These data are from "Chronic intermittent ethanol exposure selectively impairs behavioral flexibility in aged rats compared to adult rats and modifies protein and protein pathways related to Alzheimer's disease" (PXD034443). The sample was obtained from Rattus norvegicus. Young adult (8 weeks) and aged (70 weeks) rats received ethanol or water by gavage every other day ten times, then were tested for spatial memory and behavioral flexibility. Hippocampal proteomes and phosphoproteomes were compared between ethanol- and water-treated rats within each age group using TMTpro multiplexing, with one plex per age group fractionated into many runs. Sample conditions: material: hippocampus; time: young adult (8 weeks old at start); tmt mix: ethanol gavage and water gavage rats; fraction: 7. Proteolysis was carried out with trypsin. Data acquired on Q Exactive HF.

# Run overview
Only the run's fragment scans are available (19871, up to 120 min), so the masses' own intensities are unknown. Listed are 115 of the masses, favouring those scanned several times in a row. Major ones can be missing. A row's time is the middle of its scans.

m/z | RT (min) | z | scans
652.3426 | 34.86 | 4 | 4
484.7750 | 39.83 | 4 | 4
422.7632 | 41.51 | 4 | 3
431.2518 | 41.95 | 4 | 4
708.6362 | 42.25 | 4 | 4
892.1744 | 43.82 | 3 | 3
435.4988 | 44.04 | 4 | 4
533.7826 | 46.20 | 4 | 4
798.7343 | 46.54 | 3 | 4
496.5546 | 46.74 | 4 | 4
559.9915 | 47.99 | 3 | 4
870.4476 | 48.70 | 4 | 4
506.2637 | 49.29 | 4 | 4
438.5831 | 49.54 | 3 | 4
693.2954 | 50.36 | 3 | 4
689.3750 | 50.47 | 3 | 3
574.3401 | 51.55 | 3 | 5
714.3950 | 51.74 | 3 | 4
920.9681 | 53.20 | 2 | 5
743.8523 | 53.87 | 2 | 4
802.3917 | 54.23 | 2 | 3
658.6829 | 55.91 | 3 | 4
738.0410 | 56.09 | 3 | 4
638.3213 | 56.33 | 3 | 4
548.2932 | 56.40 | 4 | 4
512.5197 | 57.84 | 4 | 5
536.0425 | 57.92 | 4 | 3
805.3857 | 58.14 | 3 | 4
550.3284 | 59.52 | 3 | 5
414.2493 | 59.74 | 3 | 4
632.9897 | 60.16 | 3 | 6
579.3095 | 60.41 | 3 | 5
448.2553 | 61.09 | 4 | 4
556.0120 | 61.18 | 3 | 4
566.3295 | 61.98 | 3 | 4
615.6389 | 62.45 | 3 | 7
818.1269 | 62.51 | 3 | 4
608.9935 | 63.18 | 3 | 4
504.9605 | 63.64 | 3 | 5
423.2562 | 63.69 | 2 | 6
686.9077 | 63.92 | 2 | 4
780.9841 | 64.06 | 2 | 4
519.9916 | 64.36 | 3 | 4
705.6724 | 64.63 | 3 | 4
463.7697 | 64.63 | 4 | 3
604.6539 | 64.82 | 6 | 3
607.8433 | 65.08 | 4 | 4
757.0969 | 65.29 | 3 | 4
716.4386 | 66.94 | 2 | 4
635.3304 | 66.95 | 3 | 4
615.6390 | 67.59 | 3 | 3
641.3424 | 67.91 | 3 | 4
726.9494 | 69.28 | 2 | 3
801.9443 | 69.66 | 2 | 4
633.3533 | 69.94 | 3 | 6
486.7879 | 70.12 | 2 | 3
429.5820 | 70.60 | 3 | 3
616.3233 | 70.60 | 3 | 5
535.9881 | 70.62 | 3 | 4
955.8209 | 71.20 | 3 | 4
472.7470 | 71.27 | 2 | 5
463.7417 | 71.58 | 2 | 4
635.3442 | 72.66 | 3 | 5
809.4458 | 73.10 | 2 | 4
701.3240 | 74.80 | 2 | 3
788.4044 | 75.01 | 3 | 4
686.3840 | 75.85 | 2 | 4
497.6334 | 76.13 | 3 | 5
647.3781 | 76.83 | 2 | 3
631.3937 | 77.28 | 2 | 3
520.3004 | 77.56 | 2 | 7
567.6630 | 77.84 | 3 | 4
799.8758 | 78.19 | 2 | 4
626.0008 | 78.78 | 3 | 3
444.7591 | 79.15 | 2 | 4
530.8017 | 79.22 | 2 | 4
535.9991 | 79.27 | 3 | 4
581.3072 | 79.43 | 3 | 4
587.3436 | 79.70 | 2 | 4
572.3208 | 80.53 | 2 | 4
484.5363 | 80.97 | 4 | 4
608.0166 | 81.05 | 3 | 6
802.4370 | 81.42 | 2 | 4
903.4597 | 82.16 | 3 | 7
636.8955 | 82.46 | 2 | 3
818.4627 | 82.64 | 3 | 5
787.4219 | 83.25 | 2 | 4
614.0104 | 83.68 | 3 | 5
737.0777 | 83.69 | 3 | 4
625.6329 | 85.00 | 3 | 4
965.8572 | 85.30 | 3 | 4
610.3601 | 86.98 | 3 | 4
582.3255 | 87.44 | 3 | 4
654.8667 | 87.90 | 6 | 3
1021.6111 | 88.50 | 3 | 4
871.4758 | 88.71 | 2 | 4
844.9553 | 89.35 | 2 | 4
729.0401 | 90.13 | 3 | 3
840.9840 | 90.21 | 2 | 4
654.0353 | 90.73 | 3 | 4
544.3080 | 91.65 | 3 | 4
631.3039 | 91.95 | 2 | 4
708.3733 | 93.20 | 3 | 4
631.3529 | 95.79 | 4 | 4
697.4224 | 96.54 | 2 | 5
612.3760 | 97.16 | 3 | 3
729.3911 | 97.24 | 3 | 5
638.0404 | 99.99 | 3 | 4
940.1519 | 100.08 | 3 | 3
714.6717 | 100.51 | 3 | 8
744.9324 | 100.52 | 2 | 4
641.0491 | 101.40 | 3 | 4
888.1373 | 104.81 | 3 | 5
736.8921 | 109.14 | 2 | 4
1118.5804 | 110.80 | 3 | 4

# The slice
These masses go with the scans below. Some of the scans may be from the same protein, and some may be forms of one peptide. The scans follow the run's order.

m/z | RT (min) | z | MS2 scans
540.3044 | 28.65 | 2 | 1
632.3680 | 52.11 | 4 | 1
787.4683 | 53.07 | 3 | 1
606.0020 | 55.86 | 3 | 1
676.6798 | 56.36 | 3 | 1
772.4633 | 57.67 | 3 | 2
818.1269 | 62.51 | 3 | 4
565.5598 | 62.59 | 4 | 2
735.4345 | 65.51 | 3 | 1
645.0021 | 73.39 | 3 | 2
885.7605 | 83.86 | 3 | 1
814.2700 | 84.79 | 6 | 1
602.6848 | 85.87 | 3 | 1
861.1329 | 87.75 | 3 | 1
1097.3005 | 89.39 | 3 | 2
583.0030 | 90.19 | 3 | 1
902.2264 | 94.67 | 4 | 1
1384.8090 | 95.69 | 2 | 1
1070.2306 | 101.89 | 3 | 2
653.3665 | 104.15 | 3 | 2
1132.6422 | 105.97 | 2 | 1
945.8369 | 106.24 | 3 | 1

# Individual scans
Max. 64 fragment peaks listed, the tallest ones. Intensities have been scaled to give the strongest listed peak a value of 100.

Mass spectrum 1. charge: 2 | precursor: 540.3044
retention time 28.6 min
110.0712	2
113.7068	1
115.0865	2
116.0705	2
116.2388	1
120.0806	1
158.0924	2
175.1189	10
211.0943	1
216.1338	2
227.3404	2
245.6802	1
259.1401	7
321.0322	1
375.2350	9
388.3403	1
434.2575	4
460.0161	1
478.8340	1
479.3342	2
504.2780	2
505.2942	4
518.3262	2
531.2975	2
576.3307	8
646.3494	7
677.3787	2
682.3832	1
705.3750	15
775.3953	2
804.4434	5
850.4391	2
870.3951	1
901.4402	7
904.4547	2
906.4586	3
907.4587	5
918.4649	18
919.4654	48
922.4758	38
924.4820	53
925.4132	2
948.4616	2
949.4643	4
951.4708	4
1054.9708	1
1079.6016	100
Candidates, best first:
#1 [TMTpro]-EAAEVTR (99%)
Annotated peaks:
y_1 175.1189
y_3 375.2350
y_4 504.2780
y_6 646.3494
b_1 434.2575
b_2 505.2942
b_3 576.3307
b_4 705.3750
b_5 804.4434
y_1-NH3 158.0924
y_2-NH3 259.1401
a_4 677.3787
precursor-H2O²⁺ 531.2975
precursor 1079.6016

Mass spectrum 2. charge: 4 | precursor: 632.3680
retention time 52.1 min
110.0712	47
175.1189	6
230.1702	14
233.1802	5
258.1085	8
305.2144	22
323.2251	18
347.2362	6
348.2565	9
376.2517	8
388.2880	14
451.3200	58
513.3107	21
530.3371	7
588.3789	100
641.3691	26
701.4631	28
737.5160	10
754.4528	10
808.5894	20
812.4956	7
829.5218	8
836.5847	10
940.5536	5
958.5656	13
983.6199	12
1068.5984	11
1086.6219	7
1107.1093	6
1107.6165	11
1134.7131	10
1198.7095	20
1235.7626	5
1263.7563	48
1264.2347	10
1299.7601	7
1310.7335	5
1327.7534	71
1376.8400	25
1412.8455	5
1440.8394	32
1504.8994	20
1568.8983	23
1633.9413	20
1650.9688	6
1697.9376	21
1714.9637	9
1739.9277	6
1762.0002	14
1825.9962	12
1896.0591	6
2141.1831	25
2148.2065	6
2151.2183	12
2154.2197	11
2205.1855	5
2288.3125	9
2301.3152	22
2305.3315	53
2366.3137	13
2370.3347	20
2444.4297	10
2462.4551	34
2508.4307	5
Candidates, best first:
#1 [TMTpro]-K[TMTpro]VM[Oxidation]SQEIQEQLHK[TMTpro] (99%)
Annotated peaks:
y_1 451.3200
y_2 588.3789
y_3 701.4631
y_4 829.5218
y_5 958.5656
y_6 1086.6219
b_1 737.5160
b_2 836.5847
b_3 983.6199
b_5 1198.7095
b_6 1327.7534
b_7 1440.8394
b_8 1568.8983
b_9 1697.9376
b_10 1825.9962
y_4-NH3 812.4956
y_5-H2O 940.5536
b_5-CH4SO 1134.7131
b_6-CH4SO 1263.7563
b_6-NH3 1310.7335
b_7-CH4SO 1376.8400
b_8-CH4SO 1504.8994
b_9-CH4SO 1633.9413
b_10-CH4SO 1762.0002
a_2 808.5894
a_6 1299.7601
a_7 1412.8455
internal-QE 258.1085
H immonium 110.0712
cleaved tag 305.2144

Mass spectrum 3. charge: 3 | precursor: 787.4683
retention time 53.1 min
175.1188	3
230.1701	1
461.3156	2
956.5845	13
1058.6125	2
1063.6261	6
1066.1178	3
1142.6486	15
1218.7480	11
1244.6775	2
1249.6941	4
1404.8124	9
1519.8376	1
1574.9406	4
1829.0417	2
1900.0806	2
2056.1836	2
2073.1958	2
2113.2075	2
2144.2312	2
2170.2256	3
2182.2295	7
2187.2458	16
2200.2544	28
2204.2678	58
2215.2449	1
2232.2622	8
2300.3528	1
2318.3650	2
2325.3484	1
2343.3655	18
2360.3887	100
Candidates, best first:
#1 [TMTpro]-RAPVIDADK[TMTpro]PVSSQLR (99%)
Annotated peaks:
y_1 175.1188
y_8 1218.7480
y_10 1404.8124
y_11 1519.8376
y_14 1829.0417
y_15 1900.0806
b_1 461.3156
b_6 956.5845
b_8 1142.6486
b_9 1574.9406
b_14 2073.1958
b_14-NH3 2056.1836
precursor 2360.3887

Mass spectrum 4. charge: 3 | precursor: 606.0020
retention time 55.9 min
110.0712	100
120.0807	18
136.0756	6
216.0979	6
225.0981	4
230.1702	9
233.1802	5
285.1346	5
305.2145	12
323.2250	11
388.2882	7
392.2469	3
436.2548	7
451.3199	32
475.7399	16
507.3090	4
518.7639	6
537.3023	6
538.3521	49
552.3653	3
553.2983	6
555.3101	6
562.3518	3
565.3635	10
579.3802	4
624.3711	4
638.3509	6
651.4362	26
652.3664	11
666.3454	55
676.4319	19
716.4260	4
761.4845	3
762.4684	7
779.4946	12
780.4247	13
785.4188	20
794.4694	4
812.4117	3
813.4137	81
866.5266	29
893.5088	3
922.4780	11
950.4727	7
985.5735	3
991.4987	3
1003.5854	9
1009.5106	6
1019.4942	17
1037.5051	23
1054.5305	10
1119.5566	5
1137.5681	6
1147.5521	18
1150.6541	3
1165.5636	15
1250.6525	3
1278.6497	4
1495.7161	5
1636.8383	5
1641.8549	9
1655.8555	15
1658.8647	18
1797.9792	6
Candidates, best first:
#1 [TMTpro]-MTEFHSQISK[TMTpro] (99%)
Annotated peaks:
y_1 451.3199
y_2 538.3521
y_3 651.4362
y_4 779.4946
y_5 866.5266
y_6 1003.5854
y_7 1150.6541
b_1 436.2548
b_2 537.3023
b_3 666.3454
b_4 813.4137
b_5 950.4727
b_5²⁺ 475.7399
b_6 1037.5051
b_7 1165.5636
b_8 1278.6497
y_4-H2O 761.4845
y_4-NH3 762.4684
y_6-H2O 985.5735
b_6-H2O 1019.4942
b_7-H2O 1147.5521
a_3 638.3509
a_4 785.4188
a_5 922.4780
a_6 1009.5106
a_7 1137.5681
a_8 1250.6525
internal-SQ 216.0979
internal-HS 225.0981
internal-FH 285.1346
H immonium 110.0712
F immonium 120.0807
cleaved tag 305.2145

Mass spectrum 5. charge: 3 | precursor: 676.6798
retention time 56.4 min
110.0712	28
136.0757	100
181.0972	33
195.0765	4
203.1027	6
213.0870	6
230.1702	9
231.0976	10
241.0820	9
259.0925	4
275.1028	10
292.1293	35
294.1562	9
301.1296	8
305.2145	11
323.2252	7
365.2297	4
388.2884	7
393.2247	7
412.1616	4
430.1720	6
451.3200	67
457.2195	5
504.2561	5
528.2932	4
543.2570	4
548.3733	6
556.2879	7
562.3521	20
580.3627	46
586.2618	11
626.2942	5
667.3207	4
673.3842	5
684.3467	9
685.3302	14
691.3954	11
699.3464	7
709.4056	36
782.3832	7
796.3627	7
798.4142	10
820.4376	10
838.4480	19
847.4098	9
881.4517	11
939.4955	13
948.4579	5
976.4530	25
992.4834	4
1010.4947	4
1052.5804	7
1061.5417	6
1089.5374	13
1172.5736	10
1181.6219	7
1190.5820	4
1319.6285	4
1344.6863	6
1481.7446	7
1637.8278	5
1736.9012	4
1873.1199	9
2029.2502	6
Candidates, best first:
#1 YQVGVHYELTEEEK[TMTpro] (99%)
Annotated peaks:
y_1 451.3200
y_2 580.3627
y_3 709.4056
y_4 838.4480
y_5 939.4955
y_6 1052.5804
y_7 1181.6219
y_8 1344.6863
y_9 1481.7446
y_11 1637.8278
y_12 1736.9012
b_2 292.1293
b_6 684.3467
b_7 847.4098
b_8 976.4530
b_9 1089.5374
b_10 1190.5820
b_11 1319.6285
y_2-H2O 562.3521
y_3-H2O 691.3954
y_4-H2O 820.4376
b_2-NH3 275.1028
b_6-NH3 667.3207
b_10-H2O 1172.5736
a_8 948.4579
a_9 1061.5417
internal-TE-CO 203.1027
internal-TE-H2O 213.0870
internal-TE 231.0976
internal-EE-H2O 241.0820
internal-EE 259.0925
internal-GVH 294.1562
internal-HY 301.1296
internal-VGVH 393.2247
internal-HYE-H2O 412.1616
internal-HYE 430.1720
internal-GVHY 457.2195
internal-HYEL 543.2570
H immonium 110.0712
Y immonium 136.0757
cleaved tag 305.2145

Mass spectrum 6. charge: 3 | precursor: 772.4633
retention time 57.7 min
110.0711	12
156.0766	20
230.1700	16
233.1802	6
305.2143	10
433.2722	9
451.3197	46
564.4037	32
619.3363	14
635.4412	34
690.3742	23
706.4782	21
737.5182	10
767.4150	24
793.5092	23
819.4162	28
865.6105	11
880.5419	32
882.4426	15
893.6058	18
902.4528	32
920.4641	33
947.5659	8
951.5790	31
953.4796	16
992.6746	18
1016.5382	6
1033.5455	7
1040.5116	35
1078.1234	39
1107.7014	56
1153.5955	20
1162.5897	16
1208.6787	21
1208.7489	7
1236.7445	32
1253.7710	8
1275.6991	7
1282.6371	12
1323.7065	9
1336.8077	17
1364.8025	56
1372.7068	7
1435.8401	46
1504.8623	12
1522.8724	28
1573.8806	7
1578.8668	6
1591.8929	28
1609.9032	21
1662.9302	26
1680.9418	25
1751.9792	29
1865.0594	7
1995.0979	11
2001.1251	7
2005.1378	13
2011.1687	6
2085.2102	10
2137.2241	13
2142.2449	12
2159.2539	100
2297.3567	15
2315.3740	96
Candidates, best first:
#1 [TMTpro]-K[TMTpro]GVVDEQASSAALK[TMTpro] (99%)
Annotated peaks:
y_1 451.3197
y_2 564.4037
y_3 635.4412
y_4 706.4782
y_5 793.5092
y_6 880.5419
y_7 951.5790
y_9 1208.6787
y_10 1323.7065
y_13 1578.8668
b_1 737.5182
b_3 893.6058
b_4 992.6746
b_5 1107.7014
b_6 1236.7445
b_7 1364.8025
b_8 1435.8401
b_9 1522.8724
b_10 1609.9032
b_11 1680.9418
b_12 1751.9792
b_13 1865.0594
b_9-H2O 1504.8623
b_10-H2O 1591.8929
b_11-H2O 1662.9302
a_3 865.6105
a_6 1208.7489
a_7 1336.8077
precursor 2315.3740
cleaved tag 305.2143

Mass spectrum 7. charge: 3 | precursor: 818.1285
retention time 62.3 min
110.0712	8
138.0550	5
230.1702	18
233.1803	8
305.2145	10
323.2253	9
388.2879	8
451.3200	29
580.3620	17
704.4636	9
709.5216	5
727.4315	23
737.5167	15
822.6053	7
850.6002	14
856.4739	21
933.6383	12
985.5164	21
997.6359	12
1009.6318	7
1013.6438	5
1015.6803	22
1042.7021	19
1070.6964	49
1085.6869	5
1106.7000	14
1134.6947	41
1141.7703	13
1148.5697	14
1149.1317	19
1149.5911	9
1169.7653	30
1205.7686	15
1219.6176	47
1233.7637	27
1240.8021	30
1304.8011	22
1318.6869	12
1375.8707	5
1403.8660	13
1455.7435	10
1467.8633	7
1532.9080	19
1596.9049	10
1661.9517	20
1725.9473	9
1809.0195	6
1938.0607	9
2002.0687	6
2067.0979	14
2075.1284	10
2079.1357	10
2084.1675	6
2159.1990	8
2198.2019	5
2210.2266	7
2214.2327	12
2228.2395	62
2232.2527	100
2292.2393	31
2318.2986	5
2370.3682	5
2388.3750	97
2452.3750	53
Candidates, best first:
#1 [TMTpro]-K[TMTpro]LM[Oxidation]HVAYEEFEK[TMTpro] (99%)
Annotated peaks:
y_1 451.3200
y_2 580.3620
y_3 727.4315
y_4 856.4739
y_5 985.5164
y_6 1148.5697
y_7 1219.6176
y_8 1318.6869
y_9 1455.7435
b_1 737.5167
b_2 850.6002
b_3 997.6359
b_4 1134.6947
b_5 1233.7637
b_6 1304.8011
b_7 1467.8633
b_8 1596.9049
b_9 1725.9473
b_11 2002.0687
b_3-CH4SO 933.6383
b_4-CH4SO 1070.6964
b_5-CH4SO 1169.7653
b_6-CH4SO 1240.8021
b_7-CH4SO 1403.8660
b_8-CH4SO 1532.9080
b_9-CH4SO 1661.9517
b_10-CH4SO 1809.0195
b_11-CH4SO 1938.0607
a_1 709.5216
a_2 822.6053
a_4 1106.7000
a_5 1205.7686
precursor 2452.3750
H immonium 110.0712
cleaved tag 305.2145

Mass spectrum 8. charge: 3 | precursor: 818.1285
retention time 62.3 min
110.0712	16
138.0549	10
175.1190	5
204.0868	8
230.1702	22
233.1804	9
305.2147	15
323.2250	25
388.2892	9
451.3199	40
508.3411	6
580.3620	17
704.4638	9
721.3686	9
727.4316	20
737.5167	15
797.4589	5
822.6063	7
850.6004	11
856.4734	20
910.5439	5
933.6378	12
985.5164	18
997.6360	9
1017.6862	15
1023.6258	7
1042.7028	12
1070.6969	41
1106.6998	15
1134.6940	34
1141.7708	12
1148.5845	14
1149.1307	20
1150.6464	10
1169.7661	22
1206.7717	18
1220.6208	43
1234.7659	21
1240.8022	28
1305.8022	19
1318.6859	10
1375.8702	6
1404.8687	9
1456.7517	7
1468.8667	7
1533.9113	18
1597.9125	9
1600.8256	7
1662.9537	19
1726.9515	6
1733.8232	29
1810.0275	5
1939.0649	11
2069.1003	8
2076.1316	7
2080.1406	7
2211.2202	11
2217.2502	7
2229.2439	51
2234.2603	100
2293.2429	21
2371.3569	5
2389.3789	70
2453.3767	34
The same precursor as scan 7 and at about the same time. Recurring here: that scan's b_4, y_1, y_2, y_3, y_4, y_5, y_6 and y_8.
Candidates, best first:
#1 [TMTpro]-K[TMTpro]LM[Oxidation]HVAYEEFEK[TMTpro] (99%)
Annotated peaks:
y_1 451.3199
y_2 580.3620
y_3 727.4316
y_4 856.4734
y_5 985.5164
y_6 1148.5845
y_8 1318.6859
b_1 737.5167
b_2 850.6004
b_3 997.6360
b_4 1134.6940
b_3-CH4SO 933.6378
b_4-CH4SO 1070.6969
b_5-CH4SO 1169.7661
b_6-CH4SO 1240.8022
a_2 822.6063
a_4 1106.6998
H immonium 110.0712
cleaved tag 305.2147

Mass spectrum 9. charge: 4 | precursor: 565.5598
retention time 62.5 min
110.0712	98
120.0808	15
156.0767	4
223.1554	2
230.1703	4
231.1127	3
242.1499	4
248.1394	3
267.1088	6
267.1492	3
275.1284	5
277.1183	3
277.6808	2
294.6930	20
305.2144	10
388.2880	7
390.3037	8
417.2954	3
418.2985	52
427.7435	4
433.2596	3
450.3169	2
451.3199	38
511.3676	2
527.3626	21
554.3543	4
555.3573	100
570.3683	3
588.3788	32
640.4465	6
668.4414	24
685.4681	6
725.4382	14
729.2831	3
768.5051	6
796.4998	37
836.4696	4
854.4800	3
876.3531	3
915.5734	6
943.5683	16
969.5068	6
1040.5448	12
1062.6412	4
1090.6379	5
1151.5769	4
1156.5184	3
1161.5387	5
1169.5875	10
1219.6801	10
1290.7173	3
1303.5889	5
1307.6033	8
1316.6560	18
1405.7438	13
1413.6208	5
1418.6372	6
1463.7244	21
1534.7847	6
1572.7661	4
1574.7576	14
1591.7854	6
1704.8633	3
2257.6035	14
Candidates, best first:
#1 [TMTpro]-LHIQFFEADEHHK[TMTpro] (99%)
Annotated peaks:
y_1 451.3199
y_2 588.3788
y_2²⁺ 294.6930
y_3 725.4382
y_4 854.4800
y_4²⁺ 427.7435
y_5 969.5068
y_6 1040.5448
y_7 1169.5875
y_8 1316.6560
y_9 1463.7244
y_10 1591.7854
y_11 1704.8633
b_1 418.2985
b_2 555.3573
b_3 668.4414
b_4 796.4998
b_5 943.5683
b_6 1090.6379
b_7 1219.6801
b_8 1290.7173
b_9 1405.7438
b_10 1534.7847
y_2-H2O 570.3683
y_4-H2O 836.4696
y_7-H2O 1151.5769
y_10-NH3 1574.7576
a_1 390.3037
a_2 527.3626
a_3 640.4465
a_4 768.5051
a_5 915.5734
a_6 1062.6412
internal-IQ 242.1499
internal-EH 267.1088
internal-FE 277.1183
H immonium 110.0712
F immonium 120.0808
cleaved tag 305.2144

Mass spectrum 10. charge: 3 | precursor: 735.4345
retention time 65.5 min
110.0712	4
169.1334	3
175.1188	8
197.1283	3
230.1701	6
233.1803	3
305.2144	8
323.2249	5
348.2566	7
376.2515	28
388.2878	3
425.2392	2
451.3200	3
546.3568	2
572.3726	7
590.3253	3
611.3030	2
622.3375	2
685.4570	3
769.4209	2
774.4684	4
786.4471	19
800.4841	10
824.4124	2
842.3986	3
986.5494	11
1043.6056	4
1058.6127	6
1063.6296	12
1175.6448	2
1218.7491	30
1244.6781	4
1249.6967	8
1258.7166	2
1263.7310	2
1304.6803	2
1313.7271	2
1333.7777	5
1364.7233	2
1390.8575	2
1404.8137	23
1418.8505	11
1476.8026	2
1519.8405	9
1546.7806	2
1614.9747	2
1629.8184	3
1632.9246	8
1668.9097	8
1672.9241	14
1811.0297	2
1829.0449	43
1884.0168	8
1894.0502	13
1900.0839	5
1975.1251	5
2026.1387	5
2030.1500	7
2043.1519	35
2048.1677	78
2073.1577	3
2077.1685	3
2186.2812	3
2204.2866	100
Relative to scan 3, this peptide measures about 156.10 Da lighter. Recurring here: that scan's y_1, y_8, y_10, y_11 and y_14. Moved by the same mass: that scan's b_6 to 800.4841 (b_5 here), b_8 to 986.5494 (b_7 here), b_9 to 1418.8505 (b_8 here).
Candidates, best first:
#1 [TMTpro]-APVIDADK[TMTpro]PVSSQLR (99%)
Annotated peaks:
y_1 175.1188
y_5 590.3253
y_7 786.4471
y_8 1218.7491
y_9 1333.7777
y_10 1404.8137
y_11 1519.8405
y_12 1632.9246
y_14 1829.0449
b_1 376.2515
b_3 572.3726
b_4 685.4570
b_5 800.4841
b_7 986.5494
b_8 1418.8505
b_10 1614.9747
y_7-NH3 769.4209
y_14-H2O 1811.0297
b_13-NH3 1900.0839
a_1 348.2566
a_8 1390.8575
precursor 2204.2866
internal-PVID 425.2392
internal-PVIDAD 611.3030
cleaved tag 305.2144

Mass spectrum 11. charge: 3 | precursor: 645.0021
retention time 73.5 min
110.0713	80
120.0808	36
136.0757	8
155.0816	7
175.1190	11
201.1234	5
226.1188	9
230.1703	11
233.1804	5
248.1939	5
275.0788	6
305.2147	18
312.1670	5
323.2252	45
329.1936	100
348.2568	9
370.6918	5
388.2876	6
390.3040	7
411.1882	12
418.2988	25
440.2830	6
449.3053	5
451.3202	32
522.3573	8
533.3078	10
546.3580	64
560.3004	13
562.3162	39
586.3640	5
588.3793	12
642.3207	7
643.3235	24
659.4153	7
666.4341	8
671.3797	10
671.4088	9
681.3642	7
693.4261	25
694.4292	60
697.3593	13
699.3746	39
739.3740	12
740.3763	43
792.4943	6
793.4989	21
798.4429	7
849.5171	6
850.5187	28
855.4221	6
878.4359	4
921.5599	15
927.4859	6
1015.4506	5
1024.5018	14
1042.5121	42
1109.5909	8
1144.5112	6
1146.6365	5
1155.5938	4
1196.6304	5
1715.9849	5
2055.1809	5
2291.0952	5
Candidates, best first:
#1 [TMTpro]-IQFVGAC[Carbamidomethyl]NPPTDPGR (99%)
Annotated peaks:
y_1 175.1190
y_3 329.1936
y_6 642.3207
y_7 739.3740
b_1 418.2988
b_2 546.3580
b_3 693.4261
b_4 792.4943
b_5 849.5171
y_3-NH3 312.1670
a_1 390.3040
internal-PPTD 411.1882
F immonium 120.0808
cleaved tag 305.2147

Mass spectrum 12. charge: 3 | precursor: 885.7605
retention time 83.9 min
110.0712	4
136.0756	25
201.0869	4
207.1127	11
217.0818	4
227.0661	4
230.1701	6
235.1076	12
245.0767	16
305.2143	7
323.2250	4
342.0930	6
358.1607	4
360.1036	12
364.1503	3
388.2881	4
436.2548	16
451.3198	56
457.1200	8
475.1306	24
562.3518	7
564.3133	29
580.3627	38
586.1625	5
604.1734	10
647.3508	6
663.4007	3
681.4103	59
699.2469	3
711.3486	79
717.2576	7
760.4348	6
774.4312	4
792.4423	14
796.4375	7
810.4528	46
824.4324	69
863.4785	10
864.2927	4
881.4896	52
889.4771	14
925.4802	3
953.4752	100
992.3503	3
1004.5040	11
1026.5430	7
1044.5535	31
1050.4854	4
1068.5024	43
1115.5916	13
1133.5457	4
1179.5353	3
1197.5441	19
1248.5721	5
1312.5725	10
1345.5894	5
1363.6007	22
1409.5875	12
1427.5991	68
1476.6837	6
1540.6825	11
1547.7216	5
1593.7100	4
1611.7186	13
Candidates, best first:
#1 [TMTpro]-MQM[Oxidation]LEDEDDLAYAETEK[TMTpro] (99%)
Annotated peaks:
y_1 451.3198
y_2 580.3627
y_3 681.4103
y_4 810.4528
y_5 881.4896
y_6 1044.5535
y_7 1115.5916
b_1 436.2548
b_2 564.3133
b_3 711.3486
b_4 824.4324
b_5 953.4752
b_6 1068.5024
b_7 1197.5441
b_8 1312.5725
b_9 1427.5991
b_10 1540.6825
b_11 1611.7186
y_2-H2O 562.3518
y_3-H2O 663.4007
y_4-H2O 792.4423
y_5-H2O 863.4785
y_6-H2O 1026.5430
b_3-CH4SO 647.3508
b_4-CH4SO 760.4348
b_5-CH4SO 889.4771
b_6-CH4SO 1004.5040
b_6-H2O 1050.4854
b_7-CH4SO 1133.5457
b_7-H2O 1179.5353
b_8-CH4SO 1248.5721
b_9-CH4SO 1363.6007
b_9-H2O 1409.5875
b_10-CH4SO 1476.6837
b_11-CH4SO 1547.7216
b_11-H2O 1593.7100
a_4 796.4375
a_5 925.4802
internal-AE 201.0869
internal-AY-CO 207.1127
internal-ED-CO 217.0818
internal-ED-H2O 227.0661
internal-AY 235.1076
internal-ED 245.0767
internal-DED-H2O 342.0930
internal-LED 358.1607
internal-DED 360.1036
internal-YAE 364.1503
internal-DEDD 475.1306
Y immonium 136.0756
cleaved tag 305.2143

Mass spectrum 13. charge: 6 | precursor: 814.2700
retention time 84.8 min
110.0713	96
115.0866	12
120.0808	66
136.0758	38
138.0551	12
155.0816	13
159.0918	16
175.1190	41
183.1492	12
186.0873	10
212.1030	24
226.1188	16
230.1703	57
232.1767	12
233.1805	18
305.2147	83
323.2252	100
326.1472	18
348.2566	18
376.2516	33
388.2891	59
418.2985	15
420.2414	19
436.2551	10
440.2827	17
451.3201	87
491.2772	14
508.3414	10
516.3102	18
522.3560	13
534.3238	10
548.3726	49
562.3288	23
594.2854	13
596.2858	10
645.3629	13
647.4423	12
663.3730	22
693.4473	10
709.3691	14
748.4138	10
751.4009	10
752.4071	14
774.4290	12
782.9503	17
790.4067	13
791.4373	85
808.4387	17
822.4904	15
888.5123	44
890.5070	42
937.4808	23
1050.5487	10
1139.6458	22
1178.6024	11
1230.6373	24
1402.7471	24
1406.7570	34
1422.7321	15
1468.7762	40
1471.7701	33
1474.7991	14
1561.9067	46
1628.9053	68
Candidates, best first:
#1 [TMTpro]-AWTQVLLGQAEDK[TMTpro]AEVDM[Oxidation]DTDAPQVSHK[TMTpro]PGGEPK[TMTpro] (90%)
Annotated peaks:
y_1 451.3201
y_2 548.3726
y_6 888.5123
y_10²⁺ 822.4904
b_1 376.2516
b_2 562.3288
b_3 663.3730
b_4 791.4373
b_5 890.5070
y_5-NH3 774.4290
b_3-H2O 645.3629
a_1 348.2566
internal-PGG 212.1030
internal-AEDK[TMTpro] 748.4138
H immonium 110.0713
W immonium 159.0918
cleaved tag 305.2147

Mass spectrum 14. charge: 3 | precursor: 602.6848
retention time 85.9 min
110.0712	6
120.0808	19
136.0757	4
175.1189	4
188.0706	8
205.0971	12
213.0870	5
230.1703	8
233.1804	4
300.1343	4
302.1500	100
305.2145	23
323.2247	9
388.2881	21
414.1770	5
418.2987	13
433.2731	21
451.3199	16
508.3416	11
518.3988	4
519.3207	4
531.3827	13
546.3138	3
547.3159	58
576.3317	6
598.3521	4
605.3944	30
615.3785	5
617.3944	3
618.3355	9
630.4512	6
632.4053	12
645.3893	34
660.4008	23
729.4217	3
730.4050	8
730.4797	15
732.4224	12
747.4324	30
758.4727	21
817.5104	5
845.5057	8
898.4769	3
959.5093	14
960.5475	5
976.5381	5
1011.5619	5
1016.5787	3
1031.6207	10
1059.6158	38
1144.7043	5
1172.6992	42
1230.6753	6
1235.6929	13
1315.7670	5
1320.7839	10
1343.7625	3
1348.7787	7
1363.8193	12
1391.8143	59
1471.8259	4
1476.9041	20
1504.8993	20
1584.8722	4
Candidates, best first:
#1 [TMTpro]-QNISPDK[TMTpro]IPW (99%)
Annotated peaks:
y_1 205.0971
y_2 302.1500
y_6 1059.6158
b_1 433.2731
b_2 547.3159
b_3 660.4008
b_4 747.4324
b_6 959.5093
b_7 1391.8143
b_8 1504.8993
b_4-H2O 729.4217
b_4-NH3 730.4050
a_2 519.3207
a_3 632.4053
a_7 1363.8193
a_8 1476.9041
internal-PD 213.0870
internal-PDK[TMTpro] 645.3893
internal-SPDK[TMTpro] 732.4224
internal-PDK[TMTpro]I 758.4727
cleaved tag 305.2145

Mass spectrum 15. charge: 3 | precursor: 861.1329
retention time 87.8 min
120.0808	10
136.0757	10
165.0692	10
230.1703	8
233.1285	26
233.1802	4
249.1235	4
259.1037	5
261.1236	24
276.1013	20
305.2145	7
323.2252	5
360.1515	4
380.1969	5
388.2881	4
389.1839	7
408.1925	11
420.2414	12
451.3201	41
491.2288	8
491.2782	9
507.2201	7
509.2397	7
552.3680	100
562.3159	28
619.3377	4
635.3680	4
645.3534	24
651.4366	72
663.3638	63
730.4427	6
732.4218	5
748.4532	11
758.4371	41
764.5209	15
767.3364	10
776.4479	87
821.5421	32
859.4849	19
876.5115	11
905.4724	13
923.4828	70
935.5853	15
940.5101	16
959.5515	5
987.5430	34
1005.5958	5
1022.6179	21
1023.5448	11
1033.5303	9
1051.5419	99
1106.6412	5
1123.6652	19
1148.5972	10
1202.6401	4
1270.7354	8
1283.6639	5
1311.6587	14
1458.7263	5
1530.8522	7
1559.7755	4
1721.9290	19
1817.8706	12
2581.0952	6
Candidates, best first:
#1 [TMTpro]-DAATIM[Oxidation]QPYFTSNGLVTK[TMTpro] (99%)
Annotated peaks:
y_1 451.3201
y_2 552.3680
y_3 651.4366
y_4 764.5209
y_5 821.5421
y_6 935.5853
y_7 1022.6179
y_8 1123.6652
y_9 1270.7354
y_11 1530.8522
b_1 420.2414
b_2 491.2782
b_3 562.3159
b_4 663.3638
b_5 776.4479
b_6 923.4828
b_7 1051.5419
b_8 1148.5972
b_9 1311.6587
b_10 1458.7263
b_11 1559.7755
b_14 1817.8706
y_7-NH3 1005.5958
y_8-NH3 1106.6412
b_4-H2O 645.3534
b_5-H2O 758.4371
b_6-CH4SO 859.4849
b_6-H2O 905.4724
b_7-CH4SO 987.5430
b_7-H2O 1033.5303
a_4 635.3680
a_5 748.4532
a_7 1023.5448
a_9 1283.6639
internal-PY-CO 233.1285
internal-FT 249.1235
internal-SNG 259.1037
internal-PY 261.1236
internal-M[Oxidation]Q 276.1013
internal-TSNG 360.1515
internal-IM[Oxidation]Q 389.1839
internal-PYF 408.1925
internal-PYFT 509.2397
F immonium 120.0808
Y immonium 136.0757
cleaved tag 305.2145

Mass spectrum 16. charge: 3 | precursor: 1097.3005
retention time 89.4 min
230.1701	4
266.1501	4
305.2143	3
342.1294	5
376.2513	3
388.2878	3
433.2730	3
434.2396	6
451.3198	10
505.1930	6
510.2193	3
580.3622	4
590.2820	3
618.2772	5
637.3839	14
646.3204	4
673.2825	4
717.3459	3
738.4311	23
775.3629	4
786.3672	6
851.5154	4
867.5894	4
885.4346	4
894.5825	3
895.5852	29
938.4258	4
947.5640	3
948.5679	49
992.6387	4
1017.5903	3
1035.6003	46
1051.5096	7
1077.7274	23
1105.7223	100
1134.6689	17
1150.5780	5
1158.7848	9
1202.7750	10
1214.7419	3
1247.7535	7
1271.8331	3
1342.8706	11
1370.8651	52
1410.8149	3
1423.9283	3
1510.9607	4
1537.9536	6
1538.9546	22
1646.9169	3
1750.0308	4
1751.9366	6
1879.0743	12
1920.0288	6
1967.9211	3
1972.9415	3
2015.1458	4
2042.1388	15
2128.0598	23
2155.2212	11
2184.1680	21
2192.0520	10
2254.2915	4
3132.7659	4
Candidates, best first:
#1 [TMTpro]-ASK[TMTpro]PLPPAPAPDEYLVSPITGEK[TMTpro] (99%)
Annotated peaks:
y_1 451.3198
y_2 580.3622
y_3 637.3839
y_4 738.4311
y_5 851.5154
y_6 948.5679
y_7 1035.6003
y_8 1134.6689
y_9 1247.7535
y_10 1410.8149
y_13 1751.9366
y_15 1920.0288
b_1 376.2513
b_3 895.5852
b_4 992.6387
b_5 1105.7223
b_6 1202.7750
b_8 1370.8651
b_10 1538.9546
y_7-H2O 1017.5903
a_3 867.5894
a_5 1077.7274
a_8 1342.8706
a_10 1510.9607
internal-PPA 266.1501
internal-PDE 342.1294
internal-PPAPA 434.2396
internal-PDEY 505.1930
internal-PAPDE 510.2193
internal-PDEYL 618.2772
internal-PAPDEY 673.2825
internal-PDEYLV 717.3459
cleaved tag 305.2143

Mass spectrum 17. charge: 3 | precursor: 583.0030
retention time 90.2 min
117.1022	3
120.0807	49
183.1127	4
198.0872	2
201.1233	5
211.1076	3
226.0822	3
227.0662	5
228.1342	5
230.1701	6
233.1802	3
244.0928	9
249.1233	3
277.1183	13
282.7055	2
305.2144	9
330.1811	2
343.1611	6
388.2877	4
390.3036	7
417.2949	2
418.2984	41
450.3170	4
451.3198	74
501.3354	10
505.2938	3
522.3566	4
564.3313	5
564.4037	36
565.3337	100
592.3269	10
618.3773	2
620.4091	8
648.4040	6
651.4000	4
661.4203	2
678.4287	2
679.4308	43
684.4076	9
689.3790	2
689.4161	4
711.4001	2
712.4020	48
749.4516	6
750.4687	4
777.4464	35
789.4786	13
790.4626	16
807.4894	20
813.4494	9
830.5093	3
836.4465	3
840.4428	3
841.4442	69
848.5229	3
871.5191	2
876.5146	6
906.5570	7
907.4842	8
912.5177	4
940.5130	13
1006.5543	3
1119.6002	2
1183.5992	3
Candidates, best first:
#1 [TMTpro]-IM[Oxidation]FEVQDLK[TMTpro] (99%)
Annotated peaks:
y_1 451.3198
y_2 564.4037
y_2²⁺ 282.7055
y_3 679.4308
y_4 807.4894
y_5 906.5570
b_1 418.2984
b_2 565.3337
b_3 712.4020
b_4 841.4442
b_5 940.5130
b_7 1183.5992
y_3-H2O 661.4203
y_4-H2O 789.4786
y_4-NH3 790.4626
b_2-CH4SO 501.3354
b_3-CH4SO 648.4040
b_4-CH4SO 777.4464
b_5-CH4SO 876.5146
b_7-CH4SO 1119.6002
a_1 390.3036
a_3 684.4076
a_4 813.4494
a_5 912.5177
internal-VQ 228.1342
internal-QD 244.0928
internal-FE-CO 249.1233
internal-FE 277.1183
internal-VQD 343.1611
F immonium 120.0807
cleaved tag 305.2144

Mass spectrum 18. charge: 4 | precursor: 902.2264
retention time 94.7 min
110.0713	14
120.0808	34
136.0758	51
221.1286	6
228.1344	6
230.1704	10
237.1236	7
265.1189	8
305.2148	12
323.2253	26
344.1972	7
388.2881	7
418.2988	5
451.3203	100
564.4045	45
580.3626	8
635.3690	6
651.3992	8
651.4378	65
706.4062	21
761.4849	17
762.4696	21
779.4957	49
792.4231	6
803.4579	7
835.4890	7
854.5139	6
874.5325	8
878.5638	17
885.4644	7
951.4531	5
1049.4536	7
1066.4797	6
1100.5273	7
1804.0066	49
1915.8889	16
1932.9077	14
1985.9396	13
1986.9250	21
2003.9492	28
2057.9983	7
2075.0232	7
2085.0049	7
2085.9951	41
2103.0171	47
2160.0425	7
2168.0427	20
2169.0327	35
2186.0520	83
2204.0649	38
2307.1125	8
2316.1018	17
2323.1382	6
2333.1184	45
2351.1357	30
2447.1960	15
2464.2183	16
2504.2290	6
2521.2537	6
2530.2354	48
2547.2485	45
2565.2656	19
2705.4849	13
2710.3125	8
Candidates, best first:
#1 [TMTpro]-QELEQHSVDTASTSDAVTFITYVQSLK[TMTpro] (90%)
Annotated peaks:
y_1 451.3203
y_2 564.4045
y_3 651.4378
y_4 779.4957
y_5 878.5638
b_15 1932.9077
b_16 2003.9492
b_17 2103.0171
b_18 2204.0649
b_19 2351.1357
b_20 2464.2183
b_21 2565.2656
y_4-H2O 761.4849
y_4-NH3 762.4696
b_15-NH3 1915.8889
b_16-H2O 1985.9396
b_16-NH3 1986.9250
b_17-H2O 2085.0049
b_17-NH3 2085.9951
b_18-H2O 2186.0520
b_19-H2O 2333.1184
b_20-NH3 2447.1960
b_21-H2O 2547.2485
b_22-H2O 2710.3125
a_17 2075.0232
a_19 2323.1382
internal-VQ 228.1344
internal-TY-CO 237.1236
internal-TY 265.1189
H immonium 110.0713
F immonium 120.0808
Y immonium 136.0758
cleaved tag 305.2148

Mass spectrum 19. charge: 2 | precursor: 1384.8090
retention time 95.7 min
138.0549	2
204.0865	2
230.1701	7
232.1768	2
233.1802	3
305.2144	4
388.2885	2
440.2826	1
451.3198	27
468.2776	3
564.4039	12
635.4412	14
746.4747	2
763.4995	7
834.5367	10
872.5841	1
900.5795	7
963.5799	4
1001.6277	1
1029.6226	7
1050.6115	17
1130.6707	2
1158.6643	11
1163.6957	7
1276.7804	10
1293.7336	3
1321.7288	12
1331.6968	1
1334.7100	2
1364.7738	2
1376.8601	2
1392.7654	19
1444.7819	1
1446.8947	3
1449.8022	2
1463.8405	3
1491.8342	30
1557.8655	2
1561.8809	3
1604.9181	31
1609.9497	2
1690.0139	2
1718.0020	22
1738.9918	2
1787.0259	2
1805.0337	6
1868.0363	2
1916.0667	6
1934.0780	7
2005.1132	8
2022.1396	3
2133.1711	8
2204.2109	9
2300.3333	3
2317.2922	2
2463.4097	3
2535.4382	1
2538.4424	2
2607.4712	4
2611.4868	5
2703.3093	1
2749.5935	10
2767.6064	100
Candidates, best first:
#1 [TMTpro]-YK[TMTpro]EEYAVLISEAQAIK[TMTpro] at M+1 (99%)
Annotated peaks:
y_1 451.3198
y_2 564.4039
y_3 635.4412
y_4 763.4995
y_5 834.5367
y_6 963.5799
y_7 1050.6115
y_8 1163.6957
y_9 1276.7804
y_11 1446.8947
y_12 1609.9497
y_13 1738.9918
y_14 1868.0363
y_15 2300.3333
b_1 468.2776
b_2 900.5795
b_3 1029.6226
b_4 1158.6643
b_5 1321.7288
b_6 1392.7654
b_7 1491.8342
b_8 1604.9181
b_9 1718.0020
b_10 1805.0337
b_11 1934.0780
b_12 2005.1132
b_13 2133.1711
b_14 2204.2109
b_15 2317.2922
y_4-NH3 746.4747
b_10-H2O 1787.0259
b_11-H2O 1916.0667
a_1 440.2826
a_2 872.5841
a_3 1001.6277
a_4 1130.6707
a_5 1293.7336
a_6 1364.7738
a_7 1463.8405
a_9 1690.0139
precursor 2767.6064
cleaved tag 305.2144

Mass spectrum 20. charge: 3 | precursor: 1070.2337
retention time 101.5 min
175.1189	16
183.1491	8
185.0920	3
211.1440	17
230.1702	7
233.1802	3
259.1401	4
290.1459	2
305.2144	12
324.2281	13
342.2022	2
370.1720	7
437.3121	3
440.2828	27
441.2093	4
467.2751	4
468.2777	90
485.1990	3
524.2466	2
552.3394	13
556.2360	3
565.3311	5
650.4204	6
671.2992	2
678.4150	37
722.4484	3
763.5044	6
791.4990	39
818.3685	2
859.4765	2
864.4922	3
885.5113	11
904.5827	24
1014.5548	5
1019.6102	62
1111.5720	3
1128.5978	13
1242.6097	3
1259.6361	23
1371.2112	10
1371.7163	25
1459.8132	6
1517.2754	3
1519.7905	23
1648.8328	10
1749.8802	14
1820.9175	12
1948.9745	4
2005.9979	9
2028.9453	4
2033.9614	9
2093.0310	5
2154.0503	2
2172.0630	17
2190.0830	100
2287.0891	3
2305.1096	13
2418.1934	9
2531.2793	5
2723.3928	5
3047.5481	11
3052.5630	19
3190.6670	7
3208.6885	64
Candidates, best first:
#1 [TMTpro]-YPLIIDPSGQATEFIMNEYK[TMTpro]DR (99%)
Annotated peaks:
y_1 175.1189
y_2 290.1459
y_3 722.4484
y_4 885.5113
y_5 1014.5548
y_6 1128.5978
y_7 1259.6361
y_9 1519.7905
y_10 1648.8328
y_11 1749.8802
y_12 1820.9175
y_13 1948.9745
y_14 2005.9979
y_15 2093.0310
y_16 2190.0830
y_17 2305.1096
y_18 2418.1934
y_19 2531.2793
y_21²⁺ 1371.2112
b_1 468.2777
b_2 565.3311
b_3 678.4150
b_4 791.4990
b_5 904.5827
b_6 1019.6102
b_11 1459.8132
y_6-NH3 1111.5720
y_7-NH3 1242.6097
y_16-H2O 2172.0630
y_17-H2O 2287.0891
y_21-H2O 2723.3928
a_1 440.2828
a_3 650.4204
a_4 763.5044
precursor 3208.6885
internal-PL-CO 183.1491
internal-PS 185.0920
internal-PL 211.1440
internal-PLI 324.2281
internal-IID 342.2022
internal-PSGQ 370.1720
internal-PLII 437.3121
internal-PSGQA 441.2093
internal-PLIID 552.3394
cleaved tag 305.2144
y_21²⁺ iso1 1371.7163

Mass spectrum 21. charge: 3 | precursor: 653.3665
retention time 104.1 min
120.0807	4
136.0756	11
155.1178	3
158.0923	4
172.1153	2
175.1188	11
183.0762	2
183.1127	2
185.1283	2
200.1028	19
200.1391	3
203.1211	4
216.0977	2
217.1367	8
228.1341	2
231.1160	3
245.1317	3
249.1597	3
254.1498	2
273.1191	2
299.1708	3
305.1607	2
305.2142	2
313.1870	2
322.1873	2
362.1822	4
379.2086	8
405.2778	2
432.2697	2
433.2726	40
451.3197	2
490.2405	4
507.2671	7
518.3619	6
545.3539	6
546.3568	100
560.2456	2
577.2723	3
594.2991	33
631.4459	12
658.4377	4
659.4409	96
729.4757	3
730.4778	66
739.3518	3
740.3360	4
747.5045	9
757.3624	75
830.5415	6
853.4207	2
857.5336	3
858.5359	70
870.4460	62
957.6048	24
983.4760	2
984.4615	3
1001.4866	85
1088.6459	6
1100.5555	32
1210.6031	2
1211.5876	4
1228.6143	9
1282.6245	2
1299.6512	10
Candidates, best first:
#1 [TMTpro]-QLIAQVMLYSQGFR (99%)
Annotated peaks:
y_1 175.1188
y_2 322.1873
y_3 379.2086
y_4 507.2671
y_5 594.2991
y_6 757.3624
y_7 870.4460
y_8 1001.4866
y_9 1100.5555
y_10 1228.6143
y_11 1299.6512
b_1 433.2726
b_2 546.3568
b_3 659.4409
b_4 730.4778
b_5 858.5359
b_6 957.6048
b_7 1088.6459
y_1-NH3 158.0923
y_2-NH3 305.1607
y_3-NH3 362.1822
y_4-NH3 490.2405
y_5-NH3 577.2723
y_6-H2O 739.3518
y_6-NH3 740.3360
y_7-NH3 853.4207
y_8-H2O 983.4760
y_8-NH3 984.4615
y_10-H2O 1210.6031
y_10-NH3 1211.5876
y_11-NH3 1282.6245
a_1 405.2778
a_2 518.3619
a_3 631.4459
a_5 830.5415
internal-IA 185.1283
internal-AQ 200.1028
internal-QV-CO 200.1391
internal-VM-CO 203.1211
internal-SQ 216.0977
internal-ML-CO 217.1367
internal-QV 228.1341
internal-VM 231.1160
internal-ML 245.1317
internal-SQG 273.1191
internal-AQV 299.1708
internal-IAQ 313.1870
F immonium 120.0807
Y immonium 136.0756
cleaved tag 305.2142

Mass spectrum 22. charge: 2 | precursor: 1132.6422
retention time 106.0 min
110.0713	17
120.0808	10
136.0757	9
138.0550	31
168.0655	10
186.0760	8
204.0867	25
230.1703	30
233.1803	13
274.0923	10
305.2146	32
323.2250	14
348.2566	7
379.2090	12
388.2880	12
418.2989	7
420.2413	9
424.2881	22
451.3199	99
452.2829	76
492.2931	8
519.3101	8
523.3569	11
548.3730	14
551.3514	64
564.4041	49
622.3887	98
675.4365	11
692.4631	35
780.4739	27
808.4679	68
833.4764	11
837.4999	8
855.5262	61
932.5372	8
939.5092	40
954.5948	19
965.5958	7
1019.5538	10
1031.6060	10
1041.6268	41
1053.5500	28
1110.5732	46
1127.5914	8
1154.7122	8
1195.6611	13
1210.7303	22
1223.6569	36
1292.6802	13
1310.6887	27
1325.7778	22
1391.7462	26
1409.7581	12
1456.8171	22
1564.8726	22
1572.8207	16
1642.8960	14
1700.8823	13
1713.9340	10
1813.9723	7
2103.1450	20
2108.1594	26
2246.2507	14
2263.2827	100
Candidates, best first:
#1 [TMTpro]-FVAWMNGLSVYQIK[TMTpro] (99%)
Annotated peaks:
y_1 451.3199
y_2 564.4041
y_3 692.4631
y_4 855.5262
y_5 954.5948
y_6 1041.6268
y_7 1154.7122
y_9 1325.7778
y_10 1456.8171
y_11 1642.8960
y_12 1713.9340
b_1 452.2829
b_2 551.3514
b_3 622.3887
b_4 808.4679
b_5 939.5092
b_6 1053.5500
b_7 1110.5732
b_8 1223.6569
b_9 1310.6887
b_10 1409.7581
b_11 1572.8207
b_12 1700.8823
b_13 1813.9723
y_3-NH3 675.4365
b_9-H2O 1292.6802
b_10-H2O 1391.7462
a_1 424.2881
a_2 523.3569
a_4 780.4739
a_8 1195.6611
F immonium 120.0808
Y immonium 136.0757
cleaved tag 305.2146

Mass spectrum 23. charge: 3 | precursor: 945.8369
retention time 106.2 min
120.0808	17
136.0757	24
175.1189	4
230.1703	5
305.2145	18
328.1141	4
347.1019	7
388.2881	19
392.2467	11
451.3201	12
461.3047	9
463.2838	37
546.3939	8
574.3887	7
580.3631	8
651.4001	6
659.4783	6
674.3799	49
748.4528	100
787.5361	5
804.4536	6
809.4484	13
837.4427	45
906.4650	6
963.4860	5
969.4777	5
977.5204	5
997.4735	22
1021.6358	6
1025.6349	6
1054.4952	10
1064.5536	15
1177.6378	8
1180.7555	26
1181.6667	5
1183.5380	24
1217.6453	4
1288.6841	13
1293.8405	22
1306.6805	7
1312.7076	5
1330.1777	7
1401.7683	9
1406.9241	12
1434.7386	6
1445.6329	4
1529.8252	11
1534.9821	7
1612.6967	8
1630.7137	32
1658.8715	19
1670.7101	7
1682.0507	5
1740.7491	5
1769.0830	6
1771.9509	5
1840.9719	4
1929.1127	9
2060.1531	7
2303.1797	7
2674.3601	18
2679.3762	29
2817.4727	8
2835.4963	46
Candidates, best first:
#1 [TMTpro]-LDRDPASGTALQEISFWLNLER (90%)
Annotated peaks:
y_1 175.1189
y_7 977.5204
y_8 1064.5536
y_9 1177.6378
y_10 1306.6805
y_11 1434.7386
y_20 2303.1797
b_4 804.4536
b_9 1217.6453
b_10 1288.6841
b_11 1401.7683
b_12 1529.8252
b_13 1658.8715
b_14 1771.9509
b_15-H2O 1840.9719
precursor 2835.4963
F immonium 120.0808
cleaved tag 305.2145

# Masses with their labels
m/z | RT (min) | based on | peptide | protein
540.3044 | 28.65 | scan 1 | [TMTpro]-EAAEVTR | Dync1h1
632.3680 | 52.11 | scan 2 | [TMTpro]-K[TMTpro]VM[Oxidation]SQEIQEQLHK[TMTpro] | Dync1h1
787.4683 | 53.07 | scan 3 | [TMTpro]-RAPVIDADK[TMTpro]PVSSQLR | Dync1h1
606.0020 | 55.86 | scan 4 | [TMTpro]-MTEFHSQISK[TMTpro] | Dync1h1
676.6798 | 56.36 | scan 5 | YQVGVHYELTEEEK[TMTpro] | Dync1h1
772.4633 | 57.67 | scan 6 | [TMTpro]-K[TMTpro]GVVDEQASSAALK[TMTpro] | Ppp1r21
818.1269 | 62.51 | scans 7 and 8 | [TMTpro]-K[TMTpro]LM[Oxidation]HVAYEEFEK[TMTpro] | Dync1h1
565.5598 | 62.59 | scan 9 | [TMTpro]-LHIQFFEADEHHK[TMTpro] | Ppp1r21
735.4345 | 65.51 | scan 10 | [TMTpro]-APVIDADK[TMTpro]PVSSQLR | Dync1h1
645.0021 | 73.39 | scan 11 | [TMTpro]-IQFVGAC[Carbamidomethyl]NPPTDPGR | Dync1h1
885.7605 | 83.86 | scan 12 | [TMTpro]-MQM[Oxidation]LEDEDDLAYAETEK[TMTpro] | Dync1h1
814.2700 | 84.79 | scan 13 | [TMTpro]-AWTQVLLGQAEDK[TMTpro]AEVDM[Oxidation]DTDAPQVSHK[TMTpro]PGGEPK[TMTpro] | Dync1h1
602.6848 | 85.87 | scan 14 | [TMTpro]-QNISPDK[TMTpro]IPW | Dync1h1
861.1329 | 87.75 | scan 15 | [TMTpro]-DAATIM[Oxidation]QPYFTSNGLVTK[TMTpro] | Dync1h1
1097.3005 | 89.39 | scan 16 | [TMTpro]-ASK[TMTpro]PLPPAPAPDEYLVSPITGEK[TMTpro] | Sf3a1
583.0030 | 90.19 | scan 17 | [TMTpro]-IM[Oxidation]FEVQDLK[TMTpro] | Dync1h1
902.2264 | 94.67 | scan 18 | [TMTpro]-QELEQHSVDTASTSDAVTFITYVQSLK[TMTpro] | Dync1h1
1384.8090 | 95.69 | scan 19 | [TMTpro]-YK[TMTpro]EEYAVLISEAQAIK[TMTpro] at M+1 | Dync1h1
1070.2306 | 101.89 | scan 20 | [TMTpro]-YPLIIDPSGQATEFIMNEYK[TMTpro]DR | Dync1h1
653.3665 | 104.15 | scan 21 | [TMTpro]-QLIAQVMLYSQGFR | Dync1h1
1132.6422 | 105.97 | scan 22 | [TMTpro]-FVAWMNGLSVYQIK[TMTpro] | Dync1h1
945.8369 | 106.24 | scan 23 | [TMTpro]-LDRDPASGTALQEISFWLNLER | Dync1h1

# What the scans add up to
- Scans 1, 2, 3, 4, 5, 7, 8, 10, 11, 12, 13, 14, 15, 17, 18, 19, 20, 21, 22 and 23: 19 peptides of Cytoplasmic dynein 1 heavy chain 1 (Dync1h1, P38650). These scans cover residues 119-134, 260-281, 398-409, 919-952, 1002-1015, 1137-1146, 1149-1175, 2045-2058, 2339-2347, 2416-2433, 2704-2718, 2947-2960, 3252-3264, 3445-3460, 3584-3605, 3774-3780, 4229-4238 and 4344-4360 of its 4644 residues.
- Scans 6 and 9: 2 peptides of Protein phosphatase 1 regulatory subunit 21 (Ppp1r21, F1LYZ8). These scans cover residues 29-42 and 122-134 of its 780 residues.